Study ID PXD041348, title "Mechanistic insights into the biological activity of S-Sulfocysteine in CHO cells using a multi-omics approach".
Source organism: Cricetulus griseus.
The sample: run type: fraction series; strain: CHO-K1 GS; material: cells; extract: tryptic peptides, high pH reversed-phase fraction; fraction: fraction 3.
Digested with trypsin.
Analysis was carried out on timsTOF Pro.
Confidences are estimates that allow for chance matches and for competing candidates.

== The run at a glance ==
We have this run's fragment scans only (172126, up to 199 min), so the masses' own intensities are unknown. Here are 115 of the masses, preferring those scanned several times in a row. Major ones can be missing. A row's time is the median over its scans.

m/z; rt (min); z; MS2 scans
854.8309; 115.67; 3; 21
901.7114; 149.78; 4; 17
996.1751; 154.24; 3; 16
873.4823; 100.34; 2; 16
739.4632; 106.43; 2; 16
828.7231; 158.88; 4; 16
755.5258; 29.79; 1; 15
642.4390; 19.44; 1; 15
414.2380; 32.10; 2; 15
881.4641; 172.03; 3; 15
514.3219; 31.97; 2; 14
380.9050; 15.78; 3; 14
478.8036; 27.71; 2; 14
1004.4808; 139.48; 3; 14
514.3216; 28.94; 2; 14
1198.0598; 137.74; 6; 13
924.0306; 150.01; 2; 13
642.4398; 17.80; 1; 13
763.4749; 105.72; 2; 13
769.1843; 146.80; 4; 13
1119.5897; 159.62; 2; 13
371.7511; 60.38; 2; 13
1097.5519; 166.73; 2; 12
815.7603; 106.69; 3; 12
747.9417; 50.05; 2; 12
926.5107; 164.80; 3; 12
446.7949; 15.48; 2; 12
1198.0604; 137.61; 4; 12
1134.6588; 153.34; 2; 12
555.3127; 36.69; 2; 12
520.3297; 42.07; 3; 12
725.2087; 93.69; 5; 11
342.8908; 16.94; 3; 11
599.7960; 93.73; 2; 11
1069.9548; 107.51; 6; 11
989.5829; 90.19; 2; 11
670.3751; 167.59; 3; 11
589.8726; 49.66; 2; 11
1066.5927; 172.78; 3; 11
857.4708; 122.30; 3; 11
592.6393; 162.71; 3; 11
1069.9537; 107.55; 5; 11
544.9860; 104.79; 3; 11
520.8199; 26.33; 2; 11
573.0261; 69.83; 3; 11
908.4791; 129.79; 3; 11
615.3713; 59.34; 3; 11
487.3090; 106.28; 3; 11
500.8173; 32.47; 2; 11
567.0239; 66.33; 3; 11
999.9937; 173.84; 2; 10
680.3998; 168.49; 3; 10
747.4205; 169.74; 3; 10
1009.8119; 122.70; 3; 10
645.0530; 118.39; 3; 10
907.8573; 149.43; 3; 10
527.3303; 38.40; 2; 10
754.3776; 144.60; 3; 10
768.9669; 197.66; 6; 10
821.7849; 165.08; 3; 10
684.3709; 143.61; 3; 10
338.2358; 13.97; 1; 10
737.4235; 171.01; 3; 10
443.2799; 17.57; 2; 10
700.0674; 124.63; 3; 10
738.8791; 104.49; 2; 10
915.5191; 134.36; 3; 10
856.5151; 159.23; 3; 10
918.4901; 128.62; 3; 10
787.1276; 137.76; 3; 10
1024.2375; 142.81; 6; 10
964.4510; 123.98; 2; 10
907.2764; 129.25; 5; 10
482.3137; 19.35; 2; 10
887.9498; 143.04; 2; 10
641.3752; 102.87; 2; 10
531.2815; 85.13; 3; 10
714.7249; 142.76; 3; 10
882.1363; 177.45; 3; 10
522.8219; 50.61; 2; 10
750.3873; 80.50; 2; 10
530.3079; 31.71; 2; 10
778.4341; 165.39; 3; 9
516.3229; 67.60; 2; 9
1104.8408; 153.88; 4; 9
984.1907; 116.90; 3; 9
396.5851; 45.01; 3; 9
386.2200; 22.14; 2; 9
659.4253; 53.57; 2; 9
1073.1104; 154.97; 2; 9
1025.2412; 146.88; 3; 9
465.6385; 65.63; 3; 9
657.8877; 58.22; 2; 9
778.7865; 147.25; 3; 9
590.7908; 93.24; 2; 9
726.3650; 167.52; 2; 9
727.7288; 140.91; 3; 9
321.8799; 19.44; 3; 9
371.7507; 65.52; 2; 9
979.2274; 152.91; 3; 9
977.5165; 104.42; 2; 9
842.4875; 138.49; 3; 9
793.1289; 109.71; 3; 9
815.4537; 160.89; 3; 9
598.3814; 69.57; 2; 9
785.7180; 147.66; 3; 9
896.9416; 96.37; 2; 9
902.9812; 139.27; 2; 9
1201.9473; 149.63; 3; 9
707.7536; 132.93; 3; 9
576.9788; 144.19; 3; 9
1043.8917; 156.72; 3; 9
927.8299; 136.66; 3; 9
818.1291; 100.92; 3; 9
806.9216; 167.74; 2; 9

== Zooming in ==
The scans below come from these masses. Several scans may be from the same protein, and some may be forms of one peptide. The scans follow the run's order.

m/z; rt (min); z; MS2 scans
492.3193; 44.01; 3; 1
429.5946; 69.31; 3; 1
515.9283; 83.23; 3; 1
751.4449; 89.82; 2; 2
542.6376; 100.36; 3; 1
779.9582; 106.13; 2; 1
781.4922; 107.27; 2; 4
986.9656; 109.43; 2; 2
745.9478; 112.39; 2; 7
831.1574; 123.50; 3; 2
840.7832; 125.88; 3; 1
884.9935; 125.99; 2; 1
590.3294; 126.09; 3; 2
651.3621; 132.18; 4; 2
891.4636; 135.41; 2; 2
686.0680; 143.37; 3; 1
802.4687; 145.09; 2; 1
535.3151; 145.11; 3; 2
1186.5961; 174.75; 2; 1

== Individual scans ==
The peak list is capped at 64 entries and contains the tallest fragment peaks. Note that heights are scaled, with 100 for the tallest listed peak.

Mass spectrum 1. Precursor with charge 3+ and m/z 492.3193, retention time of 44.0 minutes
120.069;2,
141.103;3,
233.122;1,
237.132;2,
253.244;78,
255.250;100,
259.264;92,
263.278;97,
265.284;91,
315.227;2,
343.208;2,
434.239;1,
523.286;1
Sequence: no confident match

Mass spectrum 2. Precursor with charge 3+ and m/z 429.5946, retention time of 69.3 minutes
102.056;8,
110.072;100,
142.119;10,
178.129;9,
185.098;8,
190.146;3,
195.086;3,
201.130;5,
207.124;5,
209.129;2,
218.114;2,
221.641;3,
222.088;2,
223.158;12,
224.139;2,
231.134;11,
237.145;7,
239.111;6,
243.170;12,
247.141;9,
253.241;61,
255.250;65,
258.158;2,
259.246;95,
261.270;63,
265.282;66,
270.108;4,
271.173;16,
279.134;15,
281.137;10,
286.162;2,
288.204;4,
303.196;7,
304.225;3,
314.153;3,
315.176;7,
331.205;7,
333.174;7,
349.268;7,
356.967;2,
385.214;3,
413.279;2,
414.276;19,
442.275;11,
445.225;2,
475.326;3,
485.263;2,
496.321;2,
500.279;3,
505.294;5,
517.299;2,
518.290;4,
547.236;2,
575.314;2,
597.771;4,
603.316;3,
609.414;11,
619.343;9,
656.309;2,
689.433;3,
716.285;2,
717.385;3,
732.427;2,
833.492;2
Sequence: [TMTpro]-HILTTELR (very strong, 98%)
From: Transformation/transcription domain-associated protein (A0A8C2M7X8)
Peak annotations: 288.204 (y2); 209.129 (y3++); 518.290 (y4); 619.343 (y5); 732.427 (y6); 442.275 (b1); 221.641 (b1++); 500.279 (y4-H2O); 414.276 (a1); 102.056 (immonium E); 110.072 (immonium H)

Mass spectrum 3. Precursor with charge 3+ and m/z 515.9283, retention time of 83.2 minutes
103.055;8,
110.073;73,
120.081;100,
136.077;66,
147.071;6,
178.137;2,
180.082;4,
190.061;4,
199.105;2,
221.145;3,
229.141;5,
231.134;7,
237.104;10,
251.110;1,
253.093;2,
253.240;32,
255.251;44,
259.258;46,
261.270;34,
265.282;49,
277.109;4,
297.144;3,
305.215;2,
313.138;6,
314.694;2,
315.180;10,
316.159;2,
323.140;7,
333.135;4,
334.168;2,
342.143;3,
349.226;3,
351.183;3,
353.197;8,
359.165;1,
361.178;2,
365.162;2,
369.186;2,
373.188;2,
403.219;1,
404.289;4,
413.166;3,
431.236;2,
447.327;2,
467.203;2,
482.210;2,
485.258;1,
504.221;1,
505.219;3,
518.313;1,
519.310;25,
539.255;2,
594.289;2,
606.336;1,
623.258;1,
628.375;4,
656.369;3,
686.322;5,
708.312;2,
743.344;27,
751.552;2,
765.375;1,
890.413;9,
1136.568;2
Sequence: [TMTpro]-VDHFGFYNSR (very strong, 99%)
From: Lysosomal Pro-X carboxypeptidase (LOC100752448, A0A8C2LLI9)
Peak annotations: 539.255 (y4); 686.322 (y5); 743.344 (y6); 890.413 (y7); 404.289 (b1); 519.310 (b2); 656.369 (b3); 359.165 (y3-NH3); 628.375 (a3); 253.093 (internal DH); 110.073 (immonium H); 120.081 (immonium F); 136.077 (immonium Y); 305.215 (intact tag)

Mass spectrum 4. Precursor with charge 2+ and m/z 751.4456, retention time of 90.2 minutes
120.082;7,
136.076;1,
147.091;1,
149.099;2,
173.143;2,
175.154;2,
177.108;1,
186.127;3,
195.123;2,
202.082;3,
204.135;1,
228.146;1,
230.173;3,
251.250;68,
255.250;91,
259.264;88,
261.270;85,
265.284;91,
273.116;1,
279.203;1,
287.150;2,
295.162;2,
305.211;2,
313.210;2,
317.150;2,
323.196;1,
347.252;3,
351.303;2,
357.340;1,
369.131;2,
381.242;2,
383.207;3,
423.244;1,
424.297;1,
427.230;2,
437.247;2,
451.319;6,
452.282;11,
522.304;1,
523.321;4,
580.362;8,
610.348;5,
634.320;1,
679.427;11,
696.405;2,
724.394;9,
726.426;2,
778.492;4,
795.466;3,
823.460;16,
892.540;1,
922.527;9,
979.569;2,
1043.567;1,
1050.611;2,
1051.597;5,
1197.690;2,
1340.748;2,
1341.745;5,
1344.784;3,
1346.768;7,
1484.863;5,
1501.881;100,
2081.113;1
Sequence: [TMTpro]-FASNVVEK[TMTpro] (strong, 90%)
From: Pumilio homolog 2 isoform X1 (Pum2, A0A9J7GC90)
Peak annotations: 451.319 (y1); 580.362 (y2); 679.427 (y3); 778.492 (y4); 892.540 (y5); 979.569 (y6); 1050.611 (y7); 452.282 (b1); 523.321 (b2); 610.348 (b3); 724.394 (b4); 823.460 (b5); 922.527 (b6); 381.242 (y4-NH3++); 795.466 (a5); 1501.881 (parent); 120.082 (immonium F); 305.211 (intact tag)

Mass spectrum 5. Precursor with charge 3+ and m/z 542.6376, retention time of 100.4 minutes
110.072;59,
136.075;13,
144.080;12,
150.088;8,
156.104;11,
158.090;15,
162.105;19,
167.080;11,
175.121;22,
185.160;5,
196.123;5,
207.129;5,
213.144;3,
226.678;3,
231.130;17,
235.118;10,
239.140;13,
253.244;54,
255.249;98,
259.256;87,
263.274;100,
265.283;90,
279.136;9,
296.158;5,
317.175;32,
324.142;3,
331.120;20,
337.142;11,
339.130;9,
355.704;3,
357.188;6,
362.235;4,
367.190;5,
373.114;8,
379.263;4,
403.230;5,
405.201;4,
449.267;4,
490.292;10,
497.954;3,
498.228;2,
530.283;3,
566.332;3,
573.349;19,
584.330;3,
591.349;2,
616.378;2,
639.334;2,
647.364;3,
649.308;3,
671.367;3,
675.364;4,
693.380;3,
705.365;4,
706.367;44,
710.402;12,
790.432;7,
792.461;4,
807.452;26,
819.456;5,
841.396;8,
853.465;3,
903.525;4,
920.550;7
Sequence: [TMTpro]-GQTDLPHWVLR (very strong, 99%)
From: Protein WWC3 isoform X3 (Wwc3, A0A8C2MDA7)
Peak annotations: 175.121 (y1); 573.349 (y4); 710.402 (y5); 355.704 (y5++); 807.452 (y6); 920.550 (y7); 362.235 (b1); 490.292 (b2); 591.349 (b3); 706.367 (b4); 819.456 (b5); 158.090 (y1-NH3); 693.380 (y5-NH3); 790.432 (y6-NH3); 903.525 (y7-NH3); 110.072 (immonium H)

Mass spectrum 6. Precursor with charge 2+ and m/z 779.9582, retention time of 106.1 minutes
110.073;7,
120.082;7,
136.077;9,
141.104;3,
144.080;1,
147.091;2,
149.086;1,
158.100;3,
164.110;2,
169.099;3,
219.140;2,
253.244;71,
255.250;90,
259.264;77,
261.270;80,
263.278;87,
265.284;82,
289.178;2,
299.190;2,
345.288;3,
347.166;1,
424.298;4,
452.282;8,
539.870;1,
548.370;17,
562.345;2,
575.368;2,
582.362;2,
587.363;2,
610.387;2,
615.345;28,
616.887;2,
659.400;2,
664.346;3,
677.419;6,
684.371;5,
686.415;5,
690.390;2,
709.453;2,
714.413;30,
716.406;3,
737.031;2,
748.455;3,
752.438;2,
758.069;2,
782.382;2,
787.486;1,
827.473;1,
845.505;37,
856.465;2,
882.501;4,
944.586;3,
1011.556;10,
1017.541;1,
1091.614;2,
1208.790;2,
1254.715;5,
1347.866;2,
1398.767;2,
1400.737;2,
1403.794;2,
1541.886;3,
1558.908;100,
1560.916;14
Sequence: [TMTpro]-FYVPAEPK[TMTpro] (very strong, 99%)
From: Large ribosomal subunit protein uL30 (Rpl7, A0A8C2QMC9)
Peak annotations: 548.370 (y2); 677.419 (y3); 748.455 (y4); 845.505 (y5); 944.586 (y6); 452.282 (b1); 615.345 (b2); 714.413 (b3); 882.501 (b5); 1011.556 (b6); 659.400 (y3-H2O); 587.363 (a2); 686.415 (a3); 1558.908 (parent); 120.082 (immonium F); 136.077 (immonium Y)

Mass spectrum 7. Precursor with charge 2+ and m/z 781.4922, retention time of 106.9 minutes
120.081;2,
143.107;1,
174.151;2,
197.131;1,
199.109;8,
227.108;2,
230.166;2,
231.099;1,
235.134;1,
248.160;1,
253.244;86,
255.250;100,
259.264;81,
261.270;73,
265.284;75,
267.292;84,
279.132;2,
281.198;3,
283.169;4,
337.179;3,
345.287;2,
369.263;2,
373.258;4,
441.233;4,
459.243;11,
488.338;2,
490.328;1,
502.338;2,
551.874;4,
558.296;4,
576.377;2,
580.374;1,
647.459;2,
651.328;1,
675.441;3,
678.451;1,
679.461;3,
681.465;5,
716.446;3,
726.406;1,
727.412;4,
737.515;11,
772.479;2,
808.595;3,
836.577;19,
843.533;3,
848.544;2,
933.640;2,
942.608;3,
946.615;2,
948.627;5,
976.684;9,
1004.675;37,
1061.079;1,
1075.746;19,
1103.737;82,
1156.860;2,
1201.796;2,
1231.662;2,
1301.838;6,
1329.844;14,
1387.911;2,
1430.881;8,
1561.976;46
Sequence: [TMTpro]-K[TMTpro]VPAVPETL (very strong, 99%)
From: Large ribosomal subunit protein uL30 (Rpl7, A0A8C2QMC9)
Peak annotations: 459.243 (y4); 726.406 (y7); 737.515 (b1); 836.577 (b2); 933.640 (b3); 1004.675 (b4); 1103.737 (b5); 1329.844 (b7); 1430.881 (b8); 441.233 (y4-H2O); 808.595 (a2); 976.684 (a4); 1075.746 (a5); 1301.838 (a7); 772.479 (parent-H2O++); 1561.976 (parent)

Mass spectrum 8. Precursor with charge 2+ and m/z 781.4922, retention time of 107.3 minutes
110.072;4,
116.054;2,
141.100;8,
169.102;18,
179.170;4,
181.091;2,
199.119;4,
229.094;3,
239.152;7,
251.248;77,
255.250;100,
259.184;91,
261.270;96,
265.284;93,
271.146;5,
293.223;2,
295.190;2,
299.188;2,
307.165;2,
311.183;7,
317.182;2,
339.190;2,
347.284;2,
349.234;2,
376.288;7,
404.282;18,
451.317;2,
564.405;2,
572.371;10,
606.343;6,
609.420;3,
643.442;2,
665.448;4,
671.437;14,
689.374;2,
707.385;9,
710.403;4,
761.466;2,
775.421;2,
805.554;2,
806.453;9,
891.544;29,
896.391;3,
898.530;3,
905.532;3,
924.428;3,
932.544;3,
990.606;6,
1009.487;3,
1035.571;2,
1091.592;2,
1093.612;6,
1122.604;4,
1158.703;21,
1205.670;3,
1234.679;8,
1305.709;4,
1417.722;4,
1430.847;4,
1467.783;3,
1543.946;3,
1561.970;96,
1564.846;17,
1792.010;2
Sequence: [TMTpro]-VPAVPETLK[TMTpro] (strong, 90%)
From: Large ribosomal subunit protein uL30 (Rpl7, A0A8C2QMC9)
Peak annotations: 451.317 (y1); 564.405 (y2); 665.448 (y3); 891.544 (y5); 990.606 (y6); 1158.703 (y8); 404.282 (b1); 572.371 (b3); 671.437 (b4); 376.288 (a1); 643.442 (a4); 1561.970 (parent)

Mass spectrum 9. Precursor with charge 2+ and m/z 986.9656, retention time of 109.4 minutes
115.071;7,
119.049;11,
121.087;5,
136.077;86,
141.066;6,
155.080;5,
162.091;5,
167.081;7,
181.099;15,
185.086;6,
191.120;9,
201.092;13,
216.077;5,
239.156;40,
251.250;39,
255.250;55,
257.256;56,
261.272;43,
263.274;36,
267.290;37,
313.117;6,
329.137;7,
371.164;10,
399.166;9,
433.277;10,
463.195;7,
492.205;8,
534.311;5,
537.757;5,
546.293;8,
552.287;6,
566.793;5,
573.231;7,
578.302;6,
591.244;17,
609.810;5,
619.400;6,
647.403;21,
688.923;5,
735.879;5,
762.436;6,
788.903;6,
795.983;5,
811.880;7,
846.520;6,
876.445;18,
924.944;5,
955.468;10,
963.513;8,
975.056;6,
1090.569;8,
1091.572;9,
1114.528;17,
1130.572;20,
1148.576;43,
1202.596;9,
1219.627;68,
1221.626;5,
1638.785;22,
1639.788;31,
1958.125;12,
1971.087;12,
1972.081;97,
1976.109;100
Sequence: no peptide assigned

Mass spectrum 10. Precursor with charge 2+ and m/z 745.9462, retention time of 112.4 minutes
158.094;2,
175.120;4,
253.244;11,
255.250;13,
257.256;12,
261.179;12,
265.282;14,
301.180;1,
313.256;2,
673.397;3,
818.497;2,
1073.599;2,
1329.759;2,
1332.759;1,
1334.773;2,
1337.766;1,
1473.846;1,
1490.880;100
Sequence: [TMTpro]-IALTDNSLIAR (strong, 90%)
From: Large ribosomal subunit protein uL30 (Rpl7, A0A8C2QMC9)
Peak annotations: 175.120 (y1); 673.397 (y6); 1073.599 (y10); 818.497 (b5); 158.094 (y1-NH3); 1490.880 (parent)

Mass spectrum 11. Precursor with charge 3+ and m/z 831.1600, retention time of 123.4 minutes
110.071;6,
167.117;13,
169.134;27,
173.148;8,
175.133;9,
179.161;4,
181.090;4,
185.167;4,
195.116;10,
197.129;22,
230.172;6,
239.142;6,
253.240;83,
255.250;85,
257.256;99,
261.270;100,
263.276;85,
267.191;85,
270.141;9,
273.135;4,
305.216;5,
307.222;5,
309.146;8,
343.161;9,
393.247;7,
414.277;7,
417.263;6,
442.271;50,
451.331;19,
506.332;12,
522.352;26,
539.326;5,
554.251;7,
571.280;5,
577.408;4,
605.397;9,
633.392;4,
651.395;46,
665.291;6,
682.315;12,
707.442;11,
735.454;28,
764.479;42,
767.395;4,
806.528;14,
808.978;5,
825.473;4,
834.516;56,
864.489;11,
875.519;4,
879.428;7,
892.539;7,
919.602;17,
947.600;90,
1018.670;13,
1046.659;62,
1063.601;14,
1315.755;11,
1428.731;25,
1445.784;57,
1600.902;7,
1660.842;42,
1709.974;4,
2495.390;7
Sequence: [TMTpro]-HPPVVLVPGDLGNQLEAK[TMTpro] (very strong, 99%)
From: Lysosomal phospholipase A and acyltransferase (Pla2g15, G3HKV9)
Peak annotations: 522.352 (y2); 651.395 (y3); 764.479 (y4); 892.539 (y5); 1063.601 (y7); 1445.784 (y11); 442.271 (b1); 539.326 (b2); 735.454 (b4); 834.516 (b5); 947.600 (b6); 1046.659 (b7); 1315.755 (b10); 864.489 (b14++); 633.392 (y3-H2O); 875.519 (y5-NH3); 1709.974 (b14-H2O); 414.277 (a1); 919.602 (a6); 1018.670 (a7); 825.473 (parent-NH3+++); 343.161 (internal GDLG); 393.247 (internal PPVV); 506.332 (internal PPVVL); 554.251 (internal PGDLGN); 605.397 (internal PPVVLV); 110.071 (immonium H)

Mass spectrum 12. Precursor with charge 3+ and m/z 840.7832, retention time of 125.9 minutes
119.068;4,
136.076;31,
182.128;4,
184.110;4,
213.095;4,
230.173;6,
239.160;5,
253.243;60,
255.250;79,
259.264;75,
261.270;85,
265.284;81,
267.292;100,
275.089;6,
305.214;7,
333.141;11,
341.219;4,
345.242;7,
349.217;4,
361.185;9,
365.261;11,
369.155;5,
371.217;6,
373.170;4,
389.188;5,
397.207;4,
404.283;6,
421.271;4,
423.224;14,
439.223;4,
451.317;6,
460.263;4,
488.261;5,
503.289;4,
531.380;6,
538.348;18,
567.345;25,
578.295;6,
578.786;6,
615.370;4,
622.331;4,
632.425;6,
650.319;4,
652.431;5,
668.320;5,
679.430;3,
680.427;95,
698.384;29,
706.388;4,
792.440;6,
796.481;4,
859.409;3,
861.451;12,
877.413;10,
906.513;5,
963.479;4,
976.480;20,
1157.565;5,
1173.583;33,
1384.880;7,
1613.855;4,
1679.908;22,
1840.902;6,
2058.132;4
Sequence: [TMTpro]-VYLPPLDSGTPNTYC[Carbamidomethyl]SK[TMTpro] (very strong, 99%)
From: Protein WWC3 isoform X3 (Wwc3, A0A8C2MDA7)
Peak annotations: 451.317 (y1); 538.348 (y2); 698.384 (y3); 861.451 (y4); 1173.583 (y7); 1840.902 (y14); 404.283 (b1); 567.345 (b2); 680.427 (b3); 578.295 (y7-H2O++); 578.786 (y7-NH3++); 652.431 (a3); 373.170 (internal LDSG); 423.224 (internal PPLD); 136.076 (immonium Y); 305.214 (intact tag)

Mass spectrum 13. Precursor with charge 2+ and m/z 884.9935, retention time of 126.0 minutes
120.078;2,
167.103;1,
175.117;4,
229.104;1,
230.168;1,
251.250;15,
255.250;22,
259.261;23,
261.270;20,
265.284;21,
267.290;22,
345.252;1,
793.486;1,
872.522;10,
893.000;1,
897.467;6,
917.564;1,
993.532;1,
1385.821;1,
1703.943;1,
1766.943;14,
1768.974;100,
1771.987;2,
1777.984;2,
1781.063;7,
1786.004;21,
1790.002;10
Sequence: [TMTpro]-ASTAFDPSTVLLSR (weak, 60%)
From: Lysosomal Pro-X carboxypeptidase (LOC100752448, A0A8C2LLI9), if the peptide is right
Peak annotations: 175.117 (y1); 872.522 (y8); 897.467 (b6); 1768.974 (parent); 120.078 (immonium F)

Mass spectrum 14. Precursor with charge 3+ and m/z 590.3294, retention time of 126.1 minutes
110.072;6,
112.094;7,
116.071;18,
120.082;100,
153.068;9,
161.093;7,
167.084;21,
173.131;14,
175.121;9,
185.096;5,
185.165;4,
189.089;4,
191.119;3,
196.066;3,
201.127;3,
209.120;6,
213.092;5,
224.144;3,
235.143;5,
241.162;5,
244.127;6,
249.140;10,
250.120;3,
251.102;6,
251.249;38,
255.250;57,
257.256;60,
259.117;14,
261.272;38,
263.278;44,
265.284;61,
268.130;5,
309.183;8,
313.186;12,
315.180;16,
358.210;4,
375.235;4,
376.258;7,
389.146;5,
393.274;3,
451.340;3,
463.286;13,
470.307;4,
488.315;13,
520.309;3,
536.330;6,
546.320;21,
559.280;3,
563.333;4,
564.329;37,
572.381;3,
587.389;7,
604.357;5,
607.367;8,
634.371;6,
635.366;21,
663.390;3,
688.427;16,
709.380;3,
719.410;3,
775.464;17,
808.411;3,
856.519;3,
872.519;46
Sequence: [TMTpro]-ASTAFDPSTVLLSR (very strong, 99%)
From: Lysosomal Pro-X carboxypeptidase (LOC100752448, A0A8C2LLI9)
Peak annotations: 175.121 (y1); 375.235 (y3); 488.315 (y4); 587.389 (y5); 688.427 (y6); 775.464 (y7); 872.519 (y8); 376.258 (b1); 463.286 (b2); 564.329 (b3); 635.366 (b4); 358.210 (y3-NH3); 470.307 (y4-H2O); 546.320 (b3-H2O); 536.330 (a3); 120.082 (immonium F)

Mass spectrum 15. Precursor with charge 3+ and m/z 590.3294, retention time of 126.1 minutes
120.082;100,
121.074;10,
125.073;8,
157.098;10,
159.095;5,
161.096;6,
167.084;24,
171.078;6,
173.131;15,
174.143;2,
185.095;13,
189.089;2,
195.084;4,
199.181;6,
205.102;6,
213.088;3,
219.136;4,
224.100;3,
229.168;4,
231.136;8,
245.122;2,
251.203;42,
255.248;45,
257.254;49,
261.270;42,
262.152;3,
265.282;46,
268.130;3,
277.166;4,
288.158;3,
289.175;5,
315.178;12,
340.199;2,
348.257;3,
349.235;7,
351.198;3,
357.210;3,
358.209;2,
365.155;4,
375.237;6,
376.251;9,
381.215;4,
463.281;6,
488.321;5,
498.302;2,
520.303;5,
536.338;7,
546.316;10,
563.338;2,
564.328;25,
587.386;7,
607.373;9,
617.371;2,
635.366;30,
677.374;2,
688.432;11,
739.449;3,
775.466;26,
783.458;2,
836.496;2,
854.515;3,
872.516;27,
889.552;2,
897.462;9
Same precursor as scan 14 and at about the same time. Shared peaks include scan 14's b3, b4, y3, y4, y5, y6, y7 and y8.
Sequence: [TMTpro]-ASTAFDPSTVLLSR (very strong, 99%)
From: Lysosomal Pro-X carboxypeptidase (LOC100752448, A0A8C2LLI9)
Peak annotations: 262.152 (y2); 375.237 (y3); 488.321 (y4); 587.386 (y5); 688.432 (y6); 775.466 (y7); 872.516 (y8); 376.251 (b1); 463.281 (b2); 564.328 (b3); 635.366 (b4); 897.462 (b6); 245.122 (y2-NH3); 358.209 (y3-NH3); 854.515 (y8-H2O); 546.316 (b3-H2O); 348.257 (a1); 536.338 (a3); 607.373 (a4); 120.082 (immonium F)

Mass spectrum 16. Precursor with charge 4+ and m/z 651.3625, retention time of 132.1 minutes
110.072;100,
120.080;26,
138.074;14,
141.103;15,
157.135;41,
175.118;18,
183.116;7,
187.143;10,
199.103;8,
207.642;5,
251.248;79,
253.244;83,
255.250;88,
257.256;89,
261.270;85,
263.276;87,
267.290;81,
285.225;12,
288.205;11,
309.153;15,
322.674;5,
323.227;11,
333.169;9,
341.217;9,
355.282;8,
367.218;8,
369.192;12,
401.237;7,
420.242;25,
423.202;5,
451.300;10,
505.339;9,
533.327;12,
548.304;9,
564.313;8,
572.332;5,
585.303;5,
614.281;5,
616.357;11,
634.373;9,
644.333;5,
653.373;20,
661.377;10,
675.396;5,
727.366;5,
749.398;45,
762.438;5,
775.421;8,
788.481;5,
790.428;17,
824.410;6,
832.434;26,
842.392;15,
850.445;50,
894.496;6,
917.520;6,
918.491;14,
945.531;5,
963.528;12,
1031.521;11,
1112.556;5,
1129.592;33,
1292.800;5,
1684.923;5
Sequence: [TMTpro]-DITDTLVAINIPNGAHHLDLR (very strong, 99%)
From: Lysosomal Pro-X carboxypeptidase (LOC100752448, A0A8C2LLI9)
Peak annotations: 175.118 (y1); 288.205 (y2); 653.373 (y5); 790.428 (y6); 918.491 (y8); 1129.592 (y10); 420.242 (b1); 533.327 (b2); 634.373 (b3); 749.398 (b4); 850.445 (b5); 963.528 (b6); 1684.923 (b13); 1112.556 (y10-NH3); 616.357 (b3-H2O); 832.434 (b5-H2O); 945.531 (b6-H2O); 505.339 (a2); 341.217 (internal INI); 614.281 (internal PNGAHH); 110.072 (immonium H)

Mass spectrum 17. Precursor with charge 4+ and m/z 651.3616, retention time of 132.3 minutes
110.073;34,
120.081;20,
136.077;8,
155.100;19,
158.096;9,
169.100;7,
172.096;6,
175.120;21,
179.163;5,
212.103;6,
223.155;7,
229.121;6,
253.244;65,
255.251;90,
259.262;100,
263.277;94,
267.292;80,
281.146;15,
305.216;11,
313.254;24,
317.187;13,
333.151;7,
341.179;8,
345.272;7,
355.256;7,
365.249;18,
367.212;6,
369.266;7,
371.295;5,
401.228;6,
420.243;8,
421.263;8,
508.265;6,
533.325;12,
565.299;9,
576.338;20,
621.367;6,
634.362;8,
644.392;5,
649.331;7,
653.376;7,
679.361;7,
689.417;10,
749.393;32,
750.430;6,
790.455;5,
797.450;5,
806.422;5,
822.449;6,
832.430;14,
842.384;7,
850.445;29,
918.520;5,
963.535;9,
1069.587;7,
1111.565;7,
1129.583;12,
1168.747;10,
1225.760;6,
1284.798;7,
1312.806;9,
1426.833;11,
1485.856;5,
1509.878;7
Same precursor as scan 16 and at about the same time. Recurring here: that scan's b2, b3, b4, b5, b6, y1, y5 and y10.
Sequence: [TMTpro]-DITDTLVAINIPNGAHHLDLR (strong, 90%)
From: Lysosomal Pro-X carboxypeptidase (LOC100752448, A0A8C2LLI9)
Peak annotations: 175.120 (y1); 653.376 (y5); 1129.583 (y10); 565.299 (y10++); 420.243 (b1); 533.325 (b2); 634.362 (b3); 749.393 (b4); 850.445 (b5); 963.535 (b6); 508.265 (y9-NH3++); 1111.565 (y10-H2O); 918.520 (y17-H2O++); 832.430 (b5-H2O); 822.449 (a5); 110.073 (immonium H); 305.216 (intact tag)

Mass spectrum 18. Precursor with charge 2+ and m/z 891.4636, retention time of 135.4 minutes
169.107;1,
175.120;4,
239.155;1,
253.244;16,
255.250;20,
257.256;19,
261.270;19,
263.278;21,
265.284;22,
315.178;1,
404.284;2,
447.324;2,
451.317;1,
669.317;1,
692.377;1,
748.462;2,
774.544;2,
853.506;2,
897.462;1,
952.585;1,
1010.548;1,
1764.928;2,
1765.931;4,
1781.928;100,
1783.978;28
Sequence: [TMTpro]-NC[Carbamidomethyl]LLMQLEEATR (weak, 60%)
From: Protein WWC3 isoform X3 (Wwc3, A0A8C2MDA7), if the peptide is right
Peak annotations: 175.120 (y1); 692.377 (b3); 1781.928 (parent)

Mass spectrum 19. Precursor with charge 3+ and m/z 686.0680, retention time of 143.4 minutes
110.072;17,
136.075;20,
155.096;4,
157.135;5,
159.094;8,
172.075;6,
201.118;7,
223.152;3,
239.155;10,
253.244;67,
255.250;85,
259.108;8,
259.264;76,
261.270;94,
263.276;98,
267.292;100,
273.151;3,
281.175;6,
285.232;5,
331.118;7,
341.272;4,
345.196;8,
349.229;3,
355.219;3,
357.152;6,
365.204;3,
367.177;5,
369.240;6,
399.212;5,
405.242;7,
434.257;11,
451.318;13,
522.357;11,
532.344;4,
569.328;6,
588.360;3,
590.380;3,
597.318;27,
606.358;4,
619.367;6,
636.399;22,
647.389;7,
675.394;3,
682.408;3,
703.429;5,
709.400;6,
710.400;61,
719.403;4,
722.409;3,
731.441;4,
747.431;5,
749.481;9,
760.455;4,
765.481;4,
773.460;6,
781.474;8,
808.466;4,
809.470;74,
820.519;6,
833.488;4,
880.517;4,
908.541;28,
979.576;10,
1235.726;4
Sequence: [TMTpro]-EYLVVAQEALNAK[TMTpro] (very strong, 99%)
From: Protein WWC3 isoform X3 (Wwc3, A0A8C2MDA7)
Peak annotations: 451.318 (y1); 522.357 (y2); 636.399 (y3); 749.481 (y4); 820.519 (y5); 434.257 (b1); 597.318 (b2); 710.400 (b3); 809.470 (b4); 908.541 (b5); 979.576 (b6); 619.367 (y3-NH3); 569.328 (a2); 682.408 (a3); 781.474 (a4); 136.075 (immonium Y)

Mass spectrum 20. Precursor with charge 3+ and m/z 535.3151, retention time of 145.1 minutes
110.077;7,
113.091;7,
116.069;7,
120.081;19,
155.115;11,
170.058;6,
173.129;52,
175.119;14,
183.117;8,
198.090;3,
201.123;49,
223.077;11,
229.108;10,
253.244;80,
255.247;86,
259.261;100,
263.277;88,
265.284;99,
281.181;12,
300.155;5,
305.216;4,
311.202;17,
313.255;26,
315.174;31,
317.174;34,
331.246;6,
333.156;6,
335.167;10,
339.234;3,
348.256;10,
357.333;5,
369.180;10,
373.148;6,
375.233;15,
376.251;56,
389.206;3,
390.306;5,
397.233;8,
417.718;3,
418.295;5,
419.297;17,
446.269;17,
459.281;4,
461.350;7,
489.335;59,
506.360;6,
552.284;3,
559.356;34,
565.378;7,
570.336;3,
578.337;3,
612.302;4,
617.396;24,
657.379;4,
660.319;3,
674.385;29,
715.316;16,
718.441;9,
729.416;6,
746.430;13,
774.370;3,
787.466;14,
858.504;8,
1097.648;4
Sequence: [TMTpro]-AIQEALDLASIR (very strong, 99%)
From: ADP-ribosylation factor-like protein 2 (Arl2, A0A9J7FT18)
Peak annotations: 175.119 (y1); 375.233 (y3); 446.269 (y4); 559.356 (y5); 674.385 (y6); 787.466 (y7); 858.504 (y8); 376.251 (b1); 489.335 (b2); 617.396 (b3); 746.430 (b4); 729.416 (b4-NH3); 348.256 (a1); 718.441 (a4); 300.155 (internal ALD); 305.216 (intact tag)

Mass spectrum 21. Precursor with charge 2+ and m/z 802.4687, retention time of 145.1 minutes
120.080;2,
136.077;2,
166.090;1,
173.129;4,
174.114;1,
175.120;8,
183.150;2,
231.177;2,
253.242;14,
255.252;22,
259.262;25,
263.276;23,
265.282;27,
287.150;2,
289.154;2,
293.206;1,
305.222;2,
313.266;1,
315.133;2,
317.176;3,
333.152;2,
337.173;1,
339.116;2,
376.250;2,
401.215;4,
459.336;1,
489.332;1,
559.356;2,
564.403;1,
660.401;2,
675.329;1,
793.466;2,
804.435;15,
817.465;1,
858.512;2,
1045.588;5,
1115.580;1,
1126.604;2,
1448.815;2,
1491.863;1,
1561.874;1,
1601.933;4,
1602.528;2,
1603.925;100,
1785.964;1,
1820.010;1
Same neutral mass as scan 20, at another charge and at about the same time. Shared peaks include that scan's b1, b2, y1, y5 and y8.
Sequence: [TMTpro]-AIQEALDLASIR (moderate, 80%)
From: ADP-ribosylation factor-like protein 2 (Arl2, A0A9J7FT18), if the peptide is right
Peak annotations: 175.120 (y1); 559.356 (y5); 858.512 (y8); 376.250 (b1); 489.332 (b2); 817.465 (b5); 1045.588 (b7); 793.466 (parent-H2O++); 1603.925 (parent)

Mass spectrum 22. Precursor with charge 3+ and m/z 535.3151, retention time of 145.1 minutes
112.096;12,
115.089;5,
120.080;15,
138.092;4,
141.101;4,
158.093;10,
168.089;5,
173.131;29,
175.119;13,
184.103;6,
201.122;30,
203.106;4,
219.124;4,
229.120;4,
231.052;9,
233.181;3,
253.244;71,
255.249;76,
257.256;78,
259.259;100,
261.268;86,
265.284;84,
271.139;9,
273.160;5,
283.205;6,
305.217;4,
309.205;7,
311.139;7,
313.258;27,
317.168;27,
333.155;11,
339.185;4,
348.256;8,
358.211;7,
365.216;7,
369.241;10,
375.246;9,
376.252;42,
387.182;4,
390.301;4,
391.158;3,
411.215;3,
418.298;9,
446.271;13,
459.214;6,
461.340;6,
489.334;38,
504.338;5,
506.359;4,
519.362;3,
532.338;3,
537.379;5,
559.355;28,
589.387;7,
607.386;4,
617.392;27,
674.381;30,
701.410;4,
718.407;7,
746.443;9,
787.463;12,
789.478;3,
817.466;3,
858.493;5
Same precursor as scan 20 and at about the same time. The peaks in common include scan 20's b3, b4, y1, y4, y5, y6, y7 and y8.
Sequence: [TMTpro]-AIQEALDLASIR (very strong, 99%)
From: ADP-ribosylation factor-like protein 2 (Arl2, A0A9J7FT18)
Peak annotations: 175.119 (y1); 446.271 (y4); 559.355 (y5); 674.381 (y6); 787.463 (y7); 858.493 (y8); 376.252 (b1); 489.334 (b2); 617.392 (b3); 746.443 (b4); 817.466 (b5); 158.093 (y1-NH3); 358.211 (y3-NH3); 348.256 (a1); 461.340 (a2); 789.478 (a5)

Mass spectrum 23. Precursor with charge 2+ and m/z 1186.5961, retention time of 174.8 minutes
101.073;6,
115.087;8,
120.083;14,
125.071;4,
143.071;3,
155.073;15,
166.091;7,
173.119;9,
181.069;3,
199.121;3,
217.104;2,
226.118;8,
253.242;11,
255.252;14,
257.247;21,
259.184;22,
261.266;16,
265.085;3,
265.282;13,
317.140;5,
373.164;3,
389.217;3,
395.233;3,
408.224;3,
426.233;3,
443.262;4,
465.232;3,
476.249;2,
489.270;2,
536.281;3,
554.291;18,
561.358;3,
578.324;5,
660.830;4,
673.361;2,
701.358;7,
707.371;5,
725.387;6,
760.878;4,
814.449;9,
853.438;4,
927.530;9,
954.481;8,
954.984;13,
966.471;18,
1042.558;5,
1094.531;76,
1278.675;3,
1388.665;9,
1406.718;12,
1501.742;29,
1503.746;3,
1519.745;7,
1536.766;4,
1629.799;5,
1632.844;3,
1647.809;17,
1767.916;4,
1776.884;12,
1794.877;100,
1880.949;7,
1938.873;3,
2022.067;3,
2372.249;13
Sequence: [TMTpro]-C[Carbamidomethyl]IEC[Carbamidomethyl]VQPQSLQFIIDAF (very strong, 99%)
From: Pumilio homolog 2 isoform X1 (Pum2, A0A9J7GC90)
Peak annotations: 465.232 (y4); 725.387 (y6); 853.438 (y7); 1278.675 (y11); 1406.718 (y12); 578.324 (b2); 707.371 (b3); 966.471 (b5); 1094.531 (b6); 1519.745 (b10); 1647.809 (b11); 1794.877 (b12); 1388.665 (b9-H2O); 1501.742 (b10-H2O); 1629.799 (b11-H2O); 1776.884 (b12-H2O); 226.118 (internal QP); 389.217 (internal LQF); 426.233 (internal PQSL); 476.249 (internal SLQF); 489.270 (internal FIID); 554.291 (internal PQSLQ); 701.358 (internal PQSLQF); 120.083 (immonium F)

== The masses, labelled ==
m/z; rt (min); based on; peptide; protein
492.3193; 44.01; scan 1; unknown; -
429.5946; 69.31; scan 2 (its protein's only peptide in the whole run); [TMTpro]-HILTTELR; Transformation/transcription domain-associated protein (A0A8C2M7X8) (rests on one peptide)
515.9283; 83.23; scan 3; [TMTpro]-VDHFGFYNSR; Lysosomal Pro-X carboxypeptidase (A0A8C2LLI9)
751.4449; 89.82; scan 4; [TMTpro]-FASNVVEK[TMTpro]; Pum2
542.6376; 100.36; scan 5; [TMTpro]-GQTDLPHWVLR; Wwc3
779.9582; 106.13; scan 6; [TMTpro]-FYVPAEPK[TMTpro]; Rpl7
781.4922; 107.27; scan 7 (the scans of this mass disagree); [TMTpro]-K[TMTpro]VPAVPETL; Rpl7
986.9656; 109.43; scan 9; unknown; -
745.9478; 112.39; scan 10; [TMTpro]-IALTDNSLIAR; Rpl7
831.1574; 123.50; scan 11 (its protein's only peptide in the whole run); [TMTpro]-HPPVVLVPGDLGNQLEAK[TMTpro]; Pla2g15 (rests on one peptide)
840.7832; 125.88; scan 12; [TMTpro]-VYLPPLDSGTPNTYC[Carbamidomethyl]SK[TMTpro]; Wwc3
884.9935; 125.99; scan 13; [TMTpro]-ASTAFDPSTVLLSR (uncertain); Lysosomal Pro-X carboxypeptidase (A0A8C2LLI9), if the peptide is right
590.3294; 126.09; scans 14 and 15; [TMTpro]-ASTAFDPSTVLLSR; Lysosomal Pro-X carboxypeptidase (A0A8C2LLI9)
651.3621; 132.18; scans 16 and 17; [TMTpro]-DITDTLVAINIPNGAHHLDLR; Lysosomal Pro-X carboxypeptidase (A0A8C2LLI9)
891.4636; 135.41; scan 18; [TMTpro]-NC[Carbamidomethyl]LLMQLEEATR (uncertain); Wwc3, if the peptide is right
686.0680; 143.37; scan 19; [TMTpro]-EYLVVAQEALNAK[TMTpro]; Wwc3
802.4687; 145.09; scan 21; [TMTpro]-AIQEALDLASIR (uncertain); Arl2, if the peptide is right
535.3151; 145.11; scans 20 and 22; [TMTpro]-AIQEALDLASIR; Arl2
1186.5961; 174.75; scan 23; [TMTpro]-C[Carbamidomethyl]IEC[Carbamidomethyl]VQPQSLQFIIDAF; Pum2

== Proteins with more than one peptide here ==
- Scans 3, 14, 15, 16 and 17: 3 peptides of Lysosomal Pro-X carboxypeptidase (LOC100752448, A0A8C2LLI9). These scans cover residues 71-80 and 454-488 of its 508 residues. Scan 13 may belong here too.
- Scans 4 and 23: 2 peptides of Pumilio homolog 2 isoform X1 (Pum2, A0A9J7GC90). These scans cover residues 857-873 and 957-964 of its 1066 residues.
- Scans 5, 12 and 19: 3 peptides of Protein WWC3 isoform X3 (Wwc3, A0A8C2MDA7). These scans cover residues 153-165, 766-782 and 1126-1136 of its 1214 residues. Scan 18 may belong here too.
- Scans 6, 7, 8 and 10: 4 peptides of Large ribosomal subunit protein uL30 (Rpl7, A0A8C2QMC9). These scans cover residues 10-19, 81-88 and 167-177 of its 248 residues.